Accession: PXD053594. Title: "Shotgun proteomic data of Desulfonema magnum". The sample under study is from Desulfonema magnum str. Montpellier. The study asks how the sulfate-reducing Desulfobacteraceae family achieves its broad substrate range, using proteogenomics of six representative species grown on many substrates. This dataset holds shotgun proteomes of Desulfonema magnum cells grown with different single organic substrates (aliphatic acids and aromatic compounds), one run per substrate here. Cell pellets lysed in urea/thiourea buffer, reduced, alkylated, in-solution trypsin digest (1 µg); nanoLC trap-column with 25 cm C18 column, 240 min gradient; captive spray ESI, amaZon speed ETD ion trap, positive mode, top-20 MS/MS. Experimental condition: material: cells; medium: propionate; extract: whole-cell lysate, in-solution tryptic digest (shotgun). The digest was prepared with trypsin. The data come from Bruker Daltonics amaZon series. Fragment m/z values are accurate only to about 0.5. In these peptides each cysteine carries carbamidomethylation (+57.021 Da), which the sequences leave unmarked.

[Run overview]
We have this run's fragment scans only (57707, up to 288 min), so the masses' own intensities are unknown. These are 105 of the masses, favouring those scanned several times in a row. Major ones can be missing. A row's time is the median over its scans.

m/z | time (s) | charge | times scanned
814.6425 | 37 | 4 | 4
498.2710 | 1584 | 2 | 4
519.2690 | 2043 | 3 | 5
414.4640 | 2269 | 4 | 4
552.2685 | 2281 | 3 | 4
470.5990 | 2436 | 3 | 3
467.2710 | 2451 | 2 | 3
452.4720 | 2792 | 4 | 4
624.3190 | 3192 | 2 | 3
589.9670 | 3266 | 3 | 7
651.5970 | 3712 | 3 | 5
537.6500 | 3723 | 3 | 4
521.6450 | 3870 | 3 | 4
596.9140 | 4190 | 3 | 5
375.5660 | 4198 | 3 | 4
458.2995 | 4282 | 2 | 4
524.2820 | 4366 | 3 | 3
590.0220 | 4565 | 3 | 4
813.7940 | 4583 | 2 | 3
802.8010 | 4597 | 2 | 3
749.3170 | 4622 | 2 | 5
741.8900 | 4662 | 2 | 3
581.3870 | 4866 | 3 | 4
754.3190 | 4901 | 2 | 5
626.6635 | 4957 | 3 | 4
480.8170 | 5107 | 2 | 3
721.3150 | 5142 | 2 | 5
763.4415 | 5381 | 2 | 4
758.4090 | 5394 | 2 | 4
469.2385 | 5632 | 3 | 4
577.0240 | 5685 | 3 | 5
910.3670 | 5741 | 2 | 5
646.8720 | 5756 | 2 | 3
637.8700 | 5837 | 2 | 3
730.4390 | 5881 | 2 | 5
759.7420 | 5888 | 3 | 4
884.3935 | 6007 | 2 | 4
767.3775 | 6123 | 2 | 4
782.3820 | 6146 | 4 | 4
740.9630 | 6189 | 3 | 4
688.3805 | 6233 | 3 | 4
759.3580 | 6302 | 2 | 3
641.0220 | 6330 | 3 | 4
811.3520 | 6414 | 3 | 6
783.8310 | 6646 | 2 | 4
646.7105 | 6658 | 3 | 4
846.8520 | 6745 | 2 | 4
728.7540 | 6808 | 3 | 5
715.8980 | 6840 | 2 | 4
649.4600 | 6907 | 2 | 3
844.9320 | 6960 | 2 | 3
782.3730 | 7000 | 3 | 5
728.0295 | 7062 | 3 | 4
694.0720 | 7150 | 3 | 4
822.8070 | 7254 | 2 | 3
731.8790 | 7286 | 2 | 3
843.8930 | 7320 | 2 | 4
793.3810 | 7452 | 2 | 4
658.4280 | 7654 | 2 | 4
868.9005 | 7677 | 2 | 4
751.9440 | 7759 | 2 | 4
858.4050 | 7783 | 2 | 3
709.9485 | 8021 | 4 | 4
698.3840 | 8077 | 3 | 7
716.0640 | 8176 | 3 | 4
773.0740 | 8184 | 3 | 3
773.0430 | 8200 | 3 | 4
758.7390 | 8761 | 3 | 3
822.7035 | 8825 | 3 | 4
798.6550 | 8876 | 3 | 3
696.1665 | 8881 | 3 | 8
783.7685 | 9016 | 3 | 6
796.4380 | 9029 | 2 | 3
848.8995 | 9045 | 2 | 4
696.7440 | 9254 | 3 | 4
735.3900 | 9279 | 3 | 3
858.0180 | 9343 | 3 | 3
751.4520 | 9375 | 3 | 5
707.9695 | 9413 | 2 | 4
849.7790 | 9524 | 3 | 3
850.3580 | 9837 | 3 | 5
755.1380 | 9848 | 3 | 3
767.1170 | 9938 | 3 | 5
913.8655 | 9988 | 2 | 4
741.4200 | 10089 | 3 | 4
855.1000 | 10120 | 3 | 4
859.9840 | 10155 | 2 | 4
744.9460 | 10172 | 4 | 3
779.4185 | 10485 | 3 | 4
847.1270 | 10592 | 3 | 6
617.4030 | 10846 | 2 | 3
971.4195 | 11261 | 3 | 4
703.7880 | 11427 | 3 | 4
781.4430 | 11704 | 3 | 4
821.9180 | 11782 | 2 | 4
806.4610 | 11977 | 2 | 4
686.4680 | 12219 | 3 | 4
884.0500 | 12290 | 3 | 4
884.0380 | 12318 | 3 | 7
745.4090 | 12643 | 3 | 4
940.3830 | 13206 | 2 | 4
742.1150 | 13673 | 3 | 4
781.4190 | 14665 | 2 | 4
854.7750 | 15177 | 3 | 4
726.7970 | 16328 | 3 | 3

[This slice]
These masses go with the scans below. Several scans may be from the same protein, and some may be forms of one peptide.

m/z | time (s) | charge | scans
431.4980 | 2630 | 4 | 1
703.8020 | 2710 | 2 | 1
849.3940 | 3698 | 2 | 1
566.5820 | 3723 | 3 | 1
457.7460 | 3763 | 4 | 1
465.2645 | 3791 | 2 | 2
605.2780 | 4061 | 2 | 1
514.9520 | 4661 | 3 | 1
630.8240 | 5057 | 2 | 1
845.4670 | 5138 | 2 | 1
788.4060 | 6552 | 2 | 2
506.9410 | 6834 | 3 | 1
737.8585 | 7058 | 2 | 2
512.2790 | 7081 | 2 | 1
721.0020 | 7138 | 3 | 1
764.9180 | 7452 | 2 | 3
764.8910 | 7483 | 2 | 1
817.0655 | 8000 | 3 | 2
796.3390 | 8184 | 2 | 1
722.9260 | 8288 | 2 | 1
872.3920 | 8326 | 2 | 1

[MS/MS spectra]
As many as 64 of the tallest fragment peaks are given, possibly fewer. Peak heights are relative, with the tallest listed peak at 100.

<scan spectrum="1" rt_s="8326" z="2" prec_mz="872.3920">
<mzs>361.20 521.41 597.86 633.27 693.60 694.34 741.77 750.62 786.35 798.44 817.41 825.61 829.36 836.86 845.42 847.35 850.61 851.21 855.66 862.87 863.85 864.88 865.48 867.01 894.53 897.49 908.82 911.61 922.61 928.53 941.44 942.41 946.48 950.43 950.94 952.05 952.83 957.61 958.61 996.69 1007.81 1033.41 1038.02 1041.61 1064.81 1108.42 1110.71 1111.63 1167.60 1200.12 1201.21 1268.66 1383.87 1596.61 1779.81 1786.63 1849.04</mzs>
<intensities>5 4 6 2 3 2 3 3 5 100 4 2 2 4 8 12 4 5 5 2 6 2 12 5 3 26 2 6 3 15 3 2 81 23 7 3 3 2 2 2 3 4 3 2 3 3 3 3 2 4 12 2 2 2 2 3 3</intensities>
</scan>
Candidate peptides:
1) LDCIMDVVPPQDWR (0.90)
Identified fragments: 798.44 y6, 897.49 y7 +V, 996.69 y8 +V, 1111.63 y9 +D, 633.27 b5, 847.35 b7 +DV, 946.48 b8 +V, 1268.66 b11 +PPQ, 829.36 b7-18, 928.53 b8-18

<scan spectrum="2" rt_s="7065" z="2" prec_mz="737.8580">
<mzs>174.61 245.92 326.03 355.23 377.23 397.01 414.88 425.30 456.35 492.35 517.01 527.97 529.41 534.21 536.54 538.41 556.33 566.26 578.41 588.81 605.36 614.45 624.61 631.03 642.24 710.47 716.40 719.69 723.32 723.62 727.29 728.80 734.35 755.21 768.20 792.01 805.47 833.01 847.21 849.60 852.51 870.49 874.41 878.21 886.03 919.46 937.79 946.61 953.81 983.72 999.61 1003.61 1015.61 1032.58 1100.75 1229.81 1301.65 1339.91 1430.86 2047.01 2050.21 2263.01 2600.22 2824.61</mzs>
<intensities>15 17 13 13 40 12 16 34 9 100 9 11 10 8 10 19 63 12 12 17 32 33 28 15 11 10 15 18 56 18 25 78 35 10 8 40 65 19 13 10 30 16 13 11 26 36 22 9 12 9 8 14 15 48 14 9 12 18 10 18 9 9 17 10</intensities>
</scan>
Candidate peptides:
1) EVDVLNAELDMAR (0.99)
Identified fragments: 377.23 y3 +MAR, 492.35 y4 +D, 605.36 y5 +L, 734.35 y6 +E, 805.47 y7 +A, 919.46 y8 +N, 1032.58 y9 +L, 517.01 y9^2+, 566.26 y10^2+ +V, 556.33 b5, 870.49 b8 +NAE, 983.72 b9 +L, 716.40 y6-18, 1015.61 y9-17, 326.03 b3-18, 425.30 b4-18, 538.41 b5-18, 723.32 b7-18, 852.51 b8-18, 728.80 precursor-18^2+

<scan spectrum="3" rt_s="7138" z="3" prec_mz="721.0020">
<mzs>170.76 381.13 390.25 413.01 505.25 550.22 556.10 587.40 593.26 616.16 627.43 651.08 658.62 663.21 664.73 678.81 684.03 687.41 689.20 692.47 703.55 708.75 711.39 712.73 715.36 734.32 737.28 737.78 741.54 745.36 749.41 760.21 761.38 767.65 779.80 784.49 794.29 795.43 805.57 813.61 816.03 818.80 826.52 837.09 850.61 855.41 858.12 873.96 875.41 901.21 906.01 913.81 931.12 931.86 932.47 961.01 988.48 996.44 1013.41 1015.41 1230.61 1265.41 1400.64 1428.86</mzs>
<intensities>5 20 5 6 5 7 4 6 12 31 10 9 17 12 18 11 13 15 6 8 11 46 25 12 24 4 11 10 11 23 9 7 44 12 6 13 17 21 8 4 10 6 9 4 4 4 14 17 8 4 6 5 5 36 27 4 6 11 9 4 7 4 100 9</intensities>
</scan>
Candidate peptides:
1) AVQFEIGWGHQFPAGEEMK (0.99)
Identified fragments: 593.26 y5, 761.38 y7 +PA, 381.13 y7^2+, 587.40 y10^2+ +HQF, 1230.61 y11 +G, 616.16 y11^2+, 708.75 y12^2+ +W, 737.28 y13^2+ +G, 794.29 y14^2+ +I, 931.86 y16^2+ +FE, 996.44 y17^2+ +Q, 745.36 b7, 988.48 b9 +WG, 627.43 b11^2+ +HQ, 1400.64 b12 +F, 749.41 b13^2+ +P, 813.61 b15^2+ +AG, 390.25 y3-17, 715.36 precursor-18^3+

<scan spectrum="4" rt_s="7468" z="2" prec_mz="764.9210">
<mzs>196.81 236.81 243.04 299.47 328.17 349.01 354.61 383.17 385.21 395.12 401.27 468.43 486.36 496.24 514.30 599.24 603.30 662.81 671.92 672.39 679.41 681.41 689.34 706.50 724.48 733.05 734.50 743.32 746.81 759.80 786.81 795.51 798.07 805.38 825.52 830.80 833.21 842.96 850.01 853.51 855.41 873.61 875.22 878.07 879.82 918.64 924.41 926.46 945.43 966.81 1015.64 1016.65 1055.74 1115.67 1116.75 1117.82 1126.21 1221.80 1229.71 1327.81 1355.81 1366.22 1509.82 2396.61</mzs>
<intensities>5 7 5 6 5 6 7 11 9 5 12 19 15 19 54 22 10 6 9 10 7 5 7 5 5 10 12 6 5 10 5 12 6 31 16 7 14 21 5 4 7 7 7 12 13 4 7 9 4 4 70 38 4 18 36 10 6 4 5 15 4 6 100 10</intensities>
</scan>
Candidate peptides:
1) GELITPIAMEEGLR (0.99)
Identified fragments: 603.30 y5, 734.50 y6 +M, 805.38 y7 +A, 918.64 y8 +I, 1015.64 y9 +P, 1116.75 y10 +T, 1229.71 y11 +I, 671.92 y12^2+ +L, 514.30 b5, 724.48 b7 +PI, 795.51 b8 +A, 926.46 b9 +M, 1055.74 b10 +E, 328.17 y3-17, 395.12 b4-18, 496.24 b5-18, 706.50 b7-18, 385.21 a4, 486.36 a5, 1016.65 y9 M+1, 1117.82 y10 M+1

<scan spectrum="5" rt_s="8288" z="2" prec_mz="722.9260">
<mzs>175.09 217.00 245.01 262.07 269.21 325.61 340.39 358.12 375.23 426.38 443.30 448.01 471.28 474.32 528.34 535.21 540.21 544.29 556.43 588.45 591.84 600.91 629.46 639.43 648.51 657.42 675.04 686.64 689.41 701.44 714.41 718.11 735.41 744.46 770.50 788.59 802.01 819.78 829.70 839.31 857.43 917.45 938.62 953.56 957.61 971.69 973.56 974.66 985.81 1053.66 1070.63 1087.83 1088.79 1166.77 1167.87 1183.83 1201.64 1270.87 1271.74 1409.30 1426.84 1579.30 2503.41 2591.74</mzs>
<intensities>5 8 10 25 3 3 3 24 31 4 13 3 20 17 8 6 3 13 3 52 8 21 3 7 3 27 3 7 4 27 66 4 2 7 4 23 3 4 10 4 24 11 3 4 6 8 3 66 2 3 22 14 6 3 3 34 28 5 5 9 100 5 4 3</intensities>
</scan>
Candidate peptides:
1) MLLIGESLNVISR (0.99)
Identified fragments: 175.09 y1 +R, 262.07 y2 +S, 375.23 y3 +I, 474.32 y4 +V, 588.45 y5 +N, 701.44 y6 +L, 788.59 y7 +S, 917.45 y8 +E, 974.66 y9 +G, 1087.83 y10 +I, 544.29 y10^2+, 600.91 y11^2+ +L, 245.01 b2 +ML, 471.28 b4 +LI, 528.34 b5 +G, 657.42 b6 +E, 744.46 b7 +S, 857.43 b8 +L, 971.69 b9 +N, 1070.63 b10 +V, 1183.83 b11 +I, 1270.87 b12 +S, 770.50 y7-18, 957.61 y9-17, 591.84 y11-18^2+, 648.51 y12-18^2+, 340.39 b3-18, 639.43 b6-18, 839.31 b8-18, 953.56 b9-18, 1053.66 b10-17, 1166.77 b11-17, 217.00 a2, 443.30 a4, 629.46 a6, 358.12 b3 or y3-17, 1088.79 y10 M+1, 1167.87 b11-17 M+1

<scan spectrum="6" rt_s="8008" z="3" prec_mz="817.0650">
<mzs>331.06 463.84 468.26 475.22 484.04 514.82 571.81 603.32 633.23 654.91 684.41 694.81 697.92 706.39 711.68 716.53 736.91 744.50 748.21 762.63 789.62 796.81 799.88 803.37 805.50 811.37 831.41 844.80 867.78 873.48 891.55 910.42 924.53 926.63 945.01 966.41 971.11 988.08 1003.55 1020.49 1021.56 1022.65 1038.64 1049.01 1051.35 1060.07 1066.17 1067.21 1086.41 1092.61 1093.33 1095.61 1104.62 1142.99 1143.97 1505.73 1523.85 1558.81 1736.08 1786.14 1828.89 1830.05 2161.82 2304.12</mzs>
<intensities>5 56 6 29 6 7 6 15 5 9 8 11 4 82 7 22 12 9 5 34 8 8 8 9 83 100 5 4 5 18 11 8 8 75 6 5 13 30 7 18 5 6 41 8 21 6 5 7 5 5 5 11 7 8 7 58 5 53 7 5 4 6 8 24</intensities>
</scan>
Candidate peptides:
1) ELLDKYEFPGDDTPIIQGSALK (0.99)
Identified fragments: 475.22 y5, 603.32 y6 +Q, 716.53 y7 +I, 926.63 y9 +PI, 463.84 y9^2+, 571.81 y11^2+ +DT, 706.39 y14^2+ +PGD, 1558.81 y15 +F, 844.80 y16^2+ +E, 891.55 b7, 1038.64 b8 +F, 1523.85 b13, 867.78 b15^2+ +PI, 988.08 b17^2+ +IQ, 1060.07 b19^2+ +GS, 1095.61 b20^2+ +A, 744.50 b6-18, 873.48 b7-18, 1020.49 b8-18, 1505.73 b13-18, 1828.89 b16-18, 1830.05 b16-17, 1051.35 b19-18^2+, 762.63 b13^2+ or b6

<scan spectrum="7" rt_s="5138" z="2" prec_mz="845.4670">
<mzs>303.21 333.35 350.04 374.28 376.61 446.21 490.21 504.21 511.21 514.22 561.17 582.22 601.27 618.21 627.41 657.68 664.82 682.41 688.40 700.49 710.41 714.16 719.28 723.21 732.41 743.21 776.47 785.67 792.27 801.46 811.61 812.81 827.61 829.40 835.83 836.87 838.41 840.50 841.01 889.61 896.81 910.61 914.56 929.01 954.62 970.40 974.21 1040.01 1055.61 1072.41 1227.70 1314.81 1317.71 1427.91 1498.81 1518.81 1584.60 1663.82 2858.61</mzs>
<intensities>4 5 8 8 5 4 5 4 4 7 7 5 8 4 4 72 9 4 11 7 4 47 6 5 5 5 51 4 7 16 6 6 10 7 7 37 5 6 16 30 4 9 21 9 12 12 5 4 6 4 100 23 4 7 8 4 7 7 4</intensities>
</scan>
Candidate peptides:
1) YVISPQIIGTEDAKR (0.99)
Identified fragments: 303.21 y2 +KR, 374.28 y3 +A, 618.21 y5 +ED, 719.28 y6 +T, 776.47 y7 +G, 889.61 y8 +I, 1227.70 y11 +PQI, 1314.81 y12 +S, 657.68 y12^2+, 1427.91 y13 +I, 714.16 y13^2+, 688.40 b6, 801.46 b7 +I, 914.56 b8 +I, 601.27 y5-17, 446.21 b4-17, 954.62 b9-17, 1055.61 b10-17, 1498.81 b14-17, 836.87 precursor-18^2+

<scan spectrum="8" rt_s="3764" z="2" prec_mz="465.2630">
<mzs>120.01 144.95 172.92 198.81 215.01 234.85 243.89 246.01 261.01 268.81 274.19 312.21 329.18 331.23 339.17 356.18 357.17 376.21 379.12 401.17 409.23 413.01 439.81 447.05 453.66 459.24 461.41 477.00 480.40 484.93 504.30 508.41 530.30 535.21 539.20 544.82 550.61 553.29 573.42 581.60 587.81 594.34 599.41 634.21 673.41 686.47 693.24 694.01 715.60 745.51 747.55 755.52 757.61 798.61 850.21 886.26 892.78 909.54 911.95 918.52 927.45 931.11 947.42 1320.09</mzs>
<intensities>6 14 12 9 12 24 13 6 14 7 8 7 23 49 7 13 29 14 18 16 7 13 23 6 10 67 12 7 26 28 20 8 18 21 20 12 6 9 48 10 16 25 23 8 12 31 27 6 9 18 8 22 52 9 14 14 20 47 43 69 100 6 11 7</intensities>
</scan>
Candidate peptides:
1) TAALLEGVR (0.95)
Identified fragments: 274.19 y2 +VR, 331.23 y3 +G, 573.42 y5 +LE, 686.47 y6 +L, 757.61 y7 +A, 357.17 b4, 599.41 b6 +LE, 755.52 b8 +GV, 339.17 b4-18

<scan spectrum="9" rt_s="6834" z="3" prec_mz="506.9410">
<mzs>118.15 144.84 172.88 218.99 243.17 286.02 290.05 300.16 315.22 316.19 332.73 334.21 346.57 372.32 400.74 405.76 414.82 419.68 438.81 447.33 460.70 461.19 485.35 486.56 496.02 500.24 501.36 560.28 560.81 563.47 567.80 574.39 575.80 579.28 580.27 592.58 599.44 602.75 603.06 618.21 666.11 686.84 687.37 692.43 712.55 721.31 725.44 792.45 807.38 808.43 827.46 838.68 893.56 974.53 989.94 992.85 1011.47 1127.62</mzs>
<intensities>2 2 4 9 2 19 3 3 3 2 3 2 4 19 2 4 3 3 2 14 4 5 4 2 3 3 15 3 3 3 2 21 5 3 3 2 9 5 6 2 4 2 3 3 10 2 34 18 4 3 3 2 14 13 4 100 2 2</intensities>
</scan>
Candidate peptides:
1) KGMDFIDINLGPAK (0.99)
Identified fragments: 315.22 y3 +PAK, 372.32 y4 +G, 485.35 y5 +L, 599.44 y6 +N, 712.55 y7 +I, 827.46 y8 +D, 579.28 b5, 692.43 b6 +I, 807.38 b7 +D, 574.39 b10^2+ +INL, 603.06 b11^2+ +G, 501.36 precursor-18^3+, 808.43 b7 M+1

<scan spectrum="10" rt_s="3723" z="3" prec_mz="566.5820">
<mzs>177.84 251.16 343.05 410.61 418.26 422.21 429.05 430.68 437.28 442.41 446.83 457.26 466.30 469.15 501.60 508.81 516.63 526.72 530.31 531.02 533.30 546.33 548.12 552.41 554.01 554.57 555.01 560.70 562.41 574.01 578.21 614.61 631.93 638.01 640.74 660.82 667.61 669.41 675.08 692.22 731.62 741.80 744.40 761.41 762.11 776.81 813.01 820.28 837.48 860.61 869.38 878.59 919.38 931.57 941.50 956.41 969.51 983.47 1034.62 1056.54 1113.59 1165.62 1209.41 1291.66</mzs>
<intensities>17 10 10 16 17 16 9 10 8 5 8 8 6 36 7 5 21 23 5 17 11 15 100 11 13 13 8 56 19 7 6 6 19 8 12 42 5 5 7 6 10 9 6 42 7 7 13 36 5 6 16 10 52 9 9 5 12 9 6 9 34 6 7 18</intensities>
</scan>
Candidate peptides:
1) EACKYDAVDLDAEAK (0.99)
Identified fragments: 418.26 y4, 533.30 y5 +D, 761.41 y7 +DL, 860.61 y8 +V, 430.68 y8^2+, 931.57 y9 +A, 466.30 y9^2+, 1209.41 y11 +YD, 669.41 y12^2+ +K, 446.83 y12^3+, 469.15 b8^2+, 526.72 b9^2+ +D, 1165.62 b10 +L, 640.74 b11^2+ +D, 744.40 y7-17, 457.26 y9-18^2+, 343.05 b3-18, 820.28 b7-18, 410.61 b7-18^2+, 919.38 b8-18, 631.93 b11-18^2+, 560.70 precursor-18^3+

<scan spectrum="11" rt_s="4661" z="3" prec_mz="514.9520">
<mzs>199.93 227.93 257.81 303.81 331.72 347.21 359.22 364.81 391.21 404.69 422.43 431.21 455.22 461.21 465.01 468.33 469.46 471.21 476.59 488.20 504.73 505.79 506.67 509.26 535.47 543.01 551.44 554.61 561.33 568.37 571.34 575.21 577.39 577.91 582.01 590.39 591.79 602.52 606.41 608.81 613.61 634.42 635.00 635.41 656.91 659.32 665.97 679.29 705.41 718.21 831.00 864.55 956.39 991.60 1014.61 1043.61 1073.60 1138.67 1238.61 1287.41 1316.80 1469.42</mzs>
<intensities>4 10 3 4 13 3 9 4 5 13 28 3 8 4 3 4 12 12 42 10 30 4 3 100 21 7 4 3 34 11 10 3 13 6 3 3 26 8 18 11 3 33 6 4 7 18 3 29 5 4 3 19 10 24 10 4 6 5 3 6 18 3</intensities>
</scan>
Candidate peptides:
1) DPKPIQEEALFQK (0.99)
Identified fragments: 422.43 y3 +FQK, 535.47 y4 +L, 606.41 y5 +A, 303.81 y5^2+, 864.55 y7 +EE, 665.97 y11^2+, 476.59 y12^3+ +P, 551.44 b5, 679.29 b6 +Q, 404.69 b7^2+ +E, 469.46 b8^2+ +E, 504.73 b9^2+ +A, 561.33 b10^2+ +L, 634.42 b11^2+ +F, 359.22 y6-18^2+, 656.91 y11-18^2+, 991.60 b9-17, 488.20 y8-18^2+ or y8-17^2+, 509.26 precursor-18^3+

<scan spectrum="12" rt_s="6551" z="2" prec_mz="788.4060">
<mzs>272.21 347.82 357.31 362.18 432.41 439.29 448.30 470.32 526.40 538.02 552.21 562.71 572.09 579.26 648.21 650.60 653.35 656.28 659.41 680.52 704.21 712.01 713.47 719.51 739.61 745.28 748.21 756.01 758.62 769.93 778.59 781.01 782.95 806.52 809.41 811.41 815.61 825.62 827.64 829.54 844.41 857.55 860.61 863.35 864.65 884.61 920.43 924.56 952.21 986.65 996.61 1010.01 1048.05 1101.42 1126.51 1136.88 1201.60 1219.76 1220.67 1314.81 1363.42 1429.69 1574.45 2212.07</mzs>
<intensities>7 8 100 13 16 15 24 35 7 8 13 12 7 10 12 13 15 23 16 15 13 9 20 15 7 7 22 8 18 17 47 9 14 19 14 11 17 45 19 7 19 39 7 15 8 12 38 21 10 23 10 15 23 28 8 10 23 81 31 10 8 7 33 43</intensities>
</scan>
Candidate peptides:
1) VYVLDESGNEIPLK (0.99)
Identified fragments: 357.31 y3 +PLK, 470.32 y4 +I, 713.47 y6 +NE, 857.55 y8 +SG, 986.65 y9 +E, 1101.42 y10 +D, 362.18 b3 +VYV, 719.51 b6 +LDE, 806.52 b7 +S, 863.35 b8 +G, 1219.76 b11 +NEI, 1429.69 b13 +PL, 572.09 b5-18, 1201.60 b11-18, 1220.67 b11 M+1

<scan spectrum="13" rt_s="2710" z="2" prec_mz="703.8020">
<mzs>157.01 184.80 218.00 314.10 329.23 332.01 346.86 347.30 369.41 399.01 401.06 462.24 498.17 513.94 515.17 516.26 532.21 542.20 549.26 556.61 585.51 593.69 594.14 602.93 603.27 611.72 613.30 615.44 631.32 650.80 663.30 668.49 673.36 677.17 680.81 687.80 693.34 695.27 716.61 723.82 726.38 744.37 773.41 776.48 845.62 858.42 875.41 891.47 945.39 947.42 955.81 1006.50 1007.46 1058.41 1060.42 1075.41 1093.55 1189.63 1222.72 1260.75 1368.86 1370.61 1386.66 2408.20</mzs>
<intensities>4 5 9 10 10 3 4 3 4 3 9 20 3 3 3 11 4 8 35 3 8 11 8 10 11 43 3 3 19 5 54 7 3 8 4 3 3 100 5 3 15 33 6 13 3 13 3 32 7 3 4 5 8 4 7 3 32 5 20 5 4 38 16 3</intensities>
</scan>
Candidate peptides:
1) ALESDDLNSDEAK (0.99)
Identified fragments: 218.00 y2 +AK, 347.30 y3 +E, 462.24 y4 +D, 549.26 y5 +S, 663.30 y6 +N, 776.48 y7 +L, 891.47 y8 +D, 1006.50 y9 +D, 1093.55 y10 +S, 1222.72 y11 +E, 611.72 y11^2+, 668.49 y12^2+ +L, 314.10 b3 +ALE, 401.06 b4 +S, 516.26 b5 +D, 631.32 b6 +D, 744.37 b7 +L, 858.42 b8 +N, 945.39 b9 +S, 1060.42 b10 +D, 1189.63 b11 +E, 1260.75 b12 +A, 329.23 y3-18, 532.21 y5-17, 1075.41 y10-18, 602.93 y11-18^2+, 498.17 b5-18, 613.30 b6-18, 726.38 b7-18, 157.01 a2, 695.27 precursor-18^2+

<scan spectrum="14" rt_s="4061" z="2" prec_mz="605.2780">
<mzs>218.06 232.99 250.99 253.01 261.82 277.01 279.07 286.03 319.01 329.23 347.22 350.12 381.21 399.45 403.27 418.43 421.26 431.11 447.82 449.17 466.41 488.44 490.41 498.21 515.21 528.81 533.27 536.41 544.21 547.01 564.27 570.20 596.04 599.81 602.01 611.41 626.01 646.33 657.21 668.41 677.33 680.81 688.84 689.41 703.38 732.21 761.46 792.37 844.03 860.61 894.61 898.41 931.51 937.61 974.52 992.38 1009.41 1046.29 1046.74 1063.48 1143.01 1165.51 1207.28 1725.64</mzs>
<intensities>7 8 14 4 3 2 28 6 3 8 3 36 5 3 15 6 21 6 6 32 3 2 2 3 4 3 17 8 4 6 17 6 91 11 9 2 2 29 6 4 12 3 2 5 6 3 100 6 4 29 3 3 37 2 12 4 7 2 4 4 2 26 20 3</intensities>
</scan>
Compared with scan 10, the neutral mass is about 488.18 Da lighter. Shared peaks include that scan's y4, y5, y7, y8, y9 and y9^2+. Shifted by that mass: that scan's b10 to 677.33 (b6 here).
Candidate peptides:
1) YDAVDLDAEAK (0.99)
Identified fragments: 218.06 y2 +AK, 347.22 y3 +E, 418.43 y4 +A, 533.27 y5 +D, 646.33 y6 +L, 761.46 y7 +D, 381.21 y7^2+, 860.61 y8 +V, 931.51 y9 +A, 466.41 y9^2+, 279.07 b2 +YD, 350.12 b3 +A, 449.17 b4 +V, 564.27 b5 +D, 677.33 b6 +L, 792.37 b7 +D, 992.38 b9 +AE, 1063.48 b10 +A, 329.23 y3-18, 515.21 y5-18, 431.11 b4-18, 974.52 b9-18, 250.99 a2, 421.26 a4, 596.04 precursor-18^2+

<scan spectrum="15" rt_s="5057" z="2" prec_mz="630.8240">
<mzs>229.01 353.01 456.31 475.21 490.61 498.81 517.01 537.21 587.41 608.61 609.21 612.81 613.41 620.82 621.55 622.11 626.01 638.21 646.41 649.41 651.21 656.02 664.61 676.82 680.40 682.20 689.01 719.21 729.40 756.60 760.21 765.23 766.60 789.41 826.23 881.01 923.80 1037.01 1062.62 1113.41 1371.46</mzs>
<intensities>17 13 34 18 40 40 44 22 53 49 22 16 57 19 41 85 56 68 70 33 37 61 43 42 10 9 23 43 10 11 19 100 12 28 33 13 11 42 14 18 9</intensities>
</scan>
Candidate peptides: unassigned

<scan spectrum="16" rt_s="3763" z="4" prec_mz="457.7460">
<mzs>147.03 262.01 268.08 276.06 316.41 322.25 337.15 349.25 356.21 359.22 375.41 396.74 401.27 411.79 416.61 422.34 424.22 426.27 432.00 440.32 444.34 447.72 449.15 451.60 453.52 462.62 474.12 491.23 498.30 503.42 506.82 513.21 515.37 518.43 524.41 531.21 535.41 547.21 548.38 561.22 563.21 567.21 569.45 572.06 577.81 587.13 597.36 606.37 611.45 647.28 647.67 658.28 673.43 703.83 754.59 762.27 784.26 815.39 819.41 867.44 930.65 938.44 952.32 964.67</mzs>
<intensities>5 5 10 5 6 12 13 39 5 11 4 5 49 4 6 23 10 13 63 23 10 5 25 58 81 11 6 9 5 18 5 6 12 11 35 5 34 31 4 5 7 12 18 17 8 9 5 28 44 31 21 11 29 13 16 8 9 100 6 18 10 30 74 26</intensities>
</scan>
Relative to scan 11, this peptide measures about 285.12 Da heavier. Shared peaks include scan 11's y3, y4 and y5. Moved by the same mass, divided by the ion's charge: scan 11's b6 to 964.67 (b8 here), b7^2+ to 547.21 (b9^2+ here), b9^2+ to 647.28 (b11^2+ here), b10^2+ to 703.83 (b12^2+ here).
Candidate peptides:
1) ERDPKPIQEEALFQK (0.99)
Identified fragments: 422.34 y3 +FQK, 535.41 y4 +L, 606.37 y5 +A, 444.34 y11^3+, 515.37 y13^3+ +DP, 567.21 y14^3+ +R, 401.27 b3 +ERD, 498.30 b4 +P, 964.67 b8, 547.21 b9^2+ +E, 647.28 b11^2+ +EA, 432.00 b11^3+, 703.83 b12^2+ +L, 453.52 precursor-18^4+

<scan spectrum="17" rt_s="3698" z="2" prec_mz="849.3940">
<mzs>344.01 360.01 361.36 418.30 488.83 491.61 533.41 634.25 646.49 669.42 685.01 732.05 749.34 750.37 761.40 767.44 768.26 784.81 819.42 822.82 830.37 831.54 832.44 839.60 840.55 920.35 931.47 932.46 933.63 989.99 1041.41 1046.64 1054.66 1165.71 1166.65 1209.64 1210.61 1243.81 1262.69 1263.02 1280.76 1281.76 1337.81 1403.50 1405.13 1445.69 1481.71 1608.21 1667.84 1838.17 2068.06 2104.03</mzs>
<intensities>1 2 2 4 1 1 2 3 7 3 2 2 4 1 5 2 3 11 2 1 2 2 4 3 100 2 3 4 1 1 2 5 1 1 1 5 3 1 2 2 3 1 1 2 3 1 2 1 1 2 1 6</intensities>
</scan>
The same neutral mass as scan 10, at another charge and at about the same time. The peaks in common include that scan's b10, y4, y5, y7, y9, y11 and y12^2+.
Candidate peptides:
1) EACKYDAVDLDAEAK (0.99)
Identified fragments: 418.30 y4, 533.41 y5 +D, 646.49 y6 +L, 761.40 y7 +D, 931.47 y9 +AV, 1046.64 y10 +D, 1209.64 y11 +Y, 669.42 y12^2+ +K, 784.81 y14^2+ +AC, 767.44 b6, 1165.71 b10, 1280.76 b11 +D, 634.25 b5-18, 749.34 b6-18, 1262.69 b11-18, 840.55 precursor-18^2+, 1166.65 b10 M+1, 1210.61 y11 M+1, 1281.76 b11 M+1

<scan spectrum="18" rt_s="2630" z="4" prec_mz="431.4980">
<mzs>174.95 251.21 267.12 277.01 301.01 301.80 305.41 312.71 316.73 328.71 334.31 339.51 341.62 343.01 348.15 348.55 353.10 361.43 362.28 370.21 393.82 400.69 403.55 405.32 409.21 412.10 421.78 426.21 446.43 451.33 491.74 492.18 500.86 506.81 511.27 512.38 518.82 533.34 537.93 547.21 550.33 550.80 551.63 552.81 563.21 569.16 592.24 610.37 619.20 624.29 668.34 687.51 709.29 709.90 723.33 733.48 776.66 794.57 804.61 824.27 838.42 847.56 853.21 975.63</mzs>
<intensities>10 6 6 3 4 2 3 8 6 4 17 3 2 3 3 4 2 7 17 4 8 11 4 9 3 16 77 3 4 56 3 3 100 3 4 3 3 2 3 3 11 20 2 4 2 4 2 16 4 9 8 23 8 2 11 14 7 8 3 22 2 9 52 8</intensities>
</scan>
Candidate peptides:
1) INHSTAVVTLGETKPR (0.99)
Identified fragments: 174.95 y1 +R, 687.51 y6, 400.69 y7^2+ +L, 451.33 y8^2+ +T, 500.86 y9^2+ +V, 334.31 y9^3+, 550.80 y10^2+ +V, 624.29 b6, 312.71 b6^2+, 723.33 b7 +V, 362.28 b7^2+, 412.10 b8^2+ +V, 518.82 b10^2+ +TL, 348.15 b3-17

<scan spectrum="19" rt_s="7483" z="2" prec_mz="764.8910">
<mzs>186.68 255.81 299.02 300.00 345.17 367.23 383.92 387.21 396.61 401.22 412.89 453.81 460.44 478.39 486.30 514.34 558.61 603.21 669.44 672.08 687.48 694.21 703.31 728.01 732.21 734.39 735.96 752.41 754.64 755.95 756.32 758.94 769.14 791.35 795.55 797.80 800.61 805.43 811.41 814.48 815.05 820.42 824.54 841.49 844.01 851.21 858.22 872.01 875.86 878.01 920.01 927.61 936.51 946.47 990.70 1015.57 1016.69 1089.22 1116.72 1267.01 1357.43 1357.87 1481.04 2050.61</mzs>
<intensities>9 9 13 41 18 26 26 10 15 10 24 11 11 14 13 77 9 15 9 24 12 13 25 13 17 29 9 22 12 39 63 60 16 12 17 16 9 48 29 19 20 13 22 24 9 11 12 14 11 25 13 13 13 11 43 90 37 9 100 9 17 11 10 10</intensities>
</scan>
The same precursor as scan 4 and at about the same time. The peaks in common include that scan's b5, b8, y5, y6, y7, y9, y10 and y12^2+.
Candidate peptides:
1) GELITPIAMEEGLR (0.99)
Identified fragments: 345.17 y3 +GLR, 603.21 y5 +EE, 734.39 y6 +M, 805.43 y7 +A, 1015.57 y9 +PI, 1116.72 y10 +T, 672.08 y12^2+ +LI, 300.00 b3 +GEL, 514.34 b5 +IT, 795.55 b8 +PIA, 486.30 a5, 756.32 precursor-18^2+, 1016.69 y9 M+1

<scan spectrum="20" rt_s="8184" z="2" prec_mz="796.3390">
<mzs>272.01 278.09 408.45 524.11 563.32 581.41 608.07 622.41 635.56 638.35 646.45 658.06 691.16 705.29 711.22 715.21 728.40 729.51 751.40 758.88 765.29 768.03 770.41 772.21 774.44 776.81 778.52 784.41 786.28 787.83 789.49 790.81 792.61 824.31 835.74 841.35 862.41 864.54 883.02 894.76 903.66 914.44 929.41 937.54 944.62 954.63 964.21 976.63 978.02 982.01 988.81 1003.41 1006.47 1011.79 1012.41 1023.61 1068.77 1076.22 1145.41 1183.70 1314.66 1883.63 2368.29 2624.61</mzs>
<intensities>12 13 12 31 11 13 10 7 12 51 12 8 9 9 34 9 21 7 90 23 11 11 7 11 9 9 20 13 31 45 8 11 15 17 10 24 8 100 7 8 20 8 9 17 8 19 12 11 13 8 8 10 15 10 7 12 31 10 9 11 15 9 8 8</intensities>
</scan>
Candidate peptides:
1) YNMDGFIINDFDK (0.99)
Identified fragments: 638.35 y5, 751.40 y6 +I, 864.54 y7 +I, 1011.79 y8 +F, 1068.77 y9 +G, 1314.66 y11 +MD, 658.06 y11^2+, 715.21 y12^2+ +N, 278.09 b2 +YN, 581.41 b5 +MDG, 728.40 b6 +F, 841.35 b7 +I, 954.63 b8 +I, 563.32 b5-18, 711.22 b6-17, 824.31 b7-17, 937.54 b8-17, 524.11 b4 or y4, 1183.70 y10 or b10, 787.83 precursor-18^2+, 729.51 b6 M+1

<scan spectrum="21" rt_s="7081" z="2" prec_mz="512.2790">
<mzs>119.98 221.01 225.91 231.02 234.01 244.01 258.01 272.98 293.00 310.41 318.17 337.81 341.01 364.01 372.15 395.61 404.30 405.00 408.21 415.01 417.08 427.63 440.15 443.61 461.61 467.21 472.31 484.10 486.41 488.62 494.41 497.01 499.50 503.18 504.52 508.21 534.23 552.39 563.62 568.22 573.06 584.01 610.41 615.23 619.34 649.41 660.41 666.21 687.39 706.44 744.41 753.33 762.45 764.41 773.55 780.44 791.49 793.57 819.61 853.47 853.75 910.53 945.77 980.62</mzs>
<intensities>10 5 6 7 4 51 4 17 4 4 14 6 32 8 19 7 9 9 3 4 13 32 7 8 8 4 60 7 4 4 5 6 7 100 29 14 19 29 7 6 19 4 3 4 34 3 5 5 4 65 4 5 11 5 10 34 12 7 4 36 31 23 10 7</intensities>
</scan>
Candidate peptides:
1) IGFSFPMPK (0.99)
Identified fragments: 472.31 y4, 619.34 y5 +F, 310.41 y5^2+, 706.44 y6 +S, 853.47 y7 +F, 427.63 y7^2+, 910.53 y8 +G, 318.17 b3 +IGF, 552.39 b5 +SF, 649.41 b6 +P, 780.44 b7 +M, 534.23 b5-18, 762.45 b7-18, 503.18 precursor-18^2+

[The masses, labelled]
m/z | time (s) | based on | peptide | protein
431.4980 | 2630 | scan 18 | INHSTAVVTLGETKPR | iorA2
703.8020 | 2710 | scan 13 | ALESDDLNSDEAK | tuf
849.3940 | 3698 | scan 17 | EACKYDAVDLDAEAK | qmoA
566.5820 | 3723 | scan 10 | EACKYDAVDLDAEAK | qmoA
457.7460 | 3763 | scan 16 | ERDPKPIQEEALFQK | Pterin-binding domain-containing protein (A0A975BHW6)
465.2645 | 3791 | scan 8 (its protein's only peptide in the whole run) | TAALLEGVR | CoA-binding domain-containing protein (A0A975GMD4) (rests on one peptide)
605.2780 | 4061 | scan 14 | YDAVDLDAEAK | qmoA
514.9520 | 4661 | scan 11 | DPKPIQEEALFQK | Pterin-binding domain-containing protein (A0A975BHW6)
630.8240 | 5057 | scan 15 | unlabelled | -
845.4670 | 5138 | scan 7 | YVISPQIIGTEDAKR | qmoA
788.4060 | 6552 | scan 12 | VYVLDESGNEIPLK | DUF4198 (A0A975GT33)
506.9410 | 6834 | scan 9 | KGMDFIDINLGPAK | Pterin-binding domain-containing protein (A0A975BHW6)
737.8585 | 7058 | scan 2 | EVDVLNAELDMAR | Methylene-tetrahydrofolate reductase C terminal domain-containing protein (A0A975BLW3)
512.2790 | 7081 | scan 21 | IGFSFPMPK | iorA2
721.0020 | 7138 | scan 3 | AVQFEIGWGHQFPAGEEMK | DUF4198 (A0A975GT33)
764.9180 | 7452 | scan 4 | GELITPIAMEEGLR | tuf
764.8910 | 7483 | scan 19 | GELITPIAMEEGLR | tuf
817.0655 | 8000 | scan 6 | ELLDKYEFPGDDTPIIQGSALK | tuf
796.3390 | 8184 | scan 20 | YNMDGFIINDFDK | qmoA
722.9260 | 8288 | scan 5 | MLLIGESLNVISR | Pterin-binding domain-containing protein (A0A975BHW6)
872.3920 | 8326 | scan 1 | LDCIMDVVPPQDWR | Methylene-tetrahydrofolate reductase C terminal domain-containing protein (A0A975BLW3)

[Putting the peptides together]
- Scans 1 and 2: 2 peptides of Methylene-tetrahydrofolate reductase C terminal domain-containing protein (dnm_036660, A0A975BLW3). These scans cover residues 41-53 and 192-205 of its 223 residues.
- Scans 3 and 12: 2 peptides of DUF4198 (dnm_086600, A0A975GT33). These scans cover residues 40-58 and 65-78 of its 254 residues.
- Scans 4, 6, 13 and 19: 3 peptides of Elongation factor Tu (tuf, A0A975BGK9). These scans cover residues 165-199 and 373-386 of its 406 residues.
- Scans 5, 9, 11 and 16: 4 peptides of Pterin-binding domain-containing protein (dnm_013350, A0A975BHW6). These scans cover residues 1-13, 21-35 and 37-50 of its 298 residues.
- Scans 7, 10, 14, 17 and 20: 4 peptides of Quinone interacting membrane bound oxidoreductase, subunit A (qmoA, A0A975BUM0). These scans cover residues 147-161, 164-178 and 371-383 of its 418 residues.
- Scans 18 and 21: 2 peptides of Indolepyruvate oxidoreductase subunit IorA (iorA2, A0A975BQ53). These scans cover residues 175-190 and 272-280 of its 617 residues.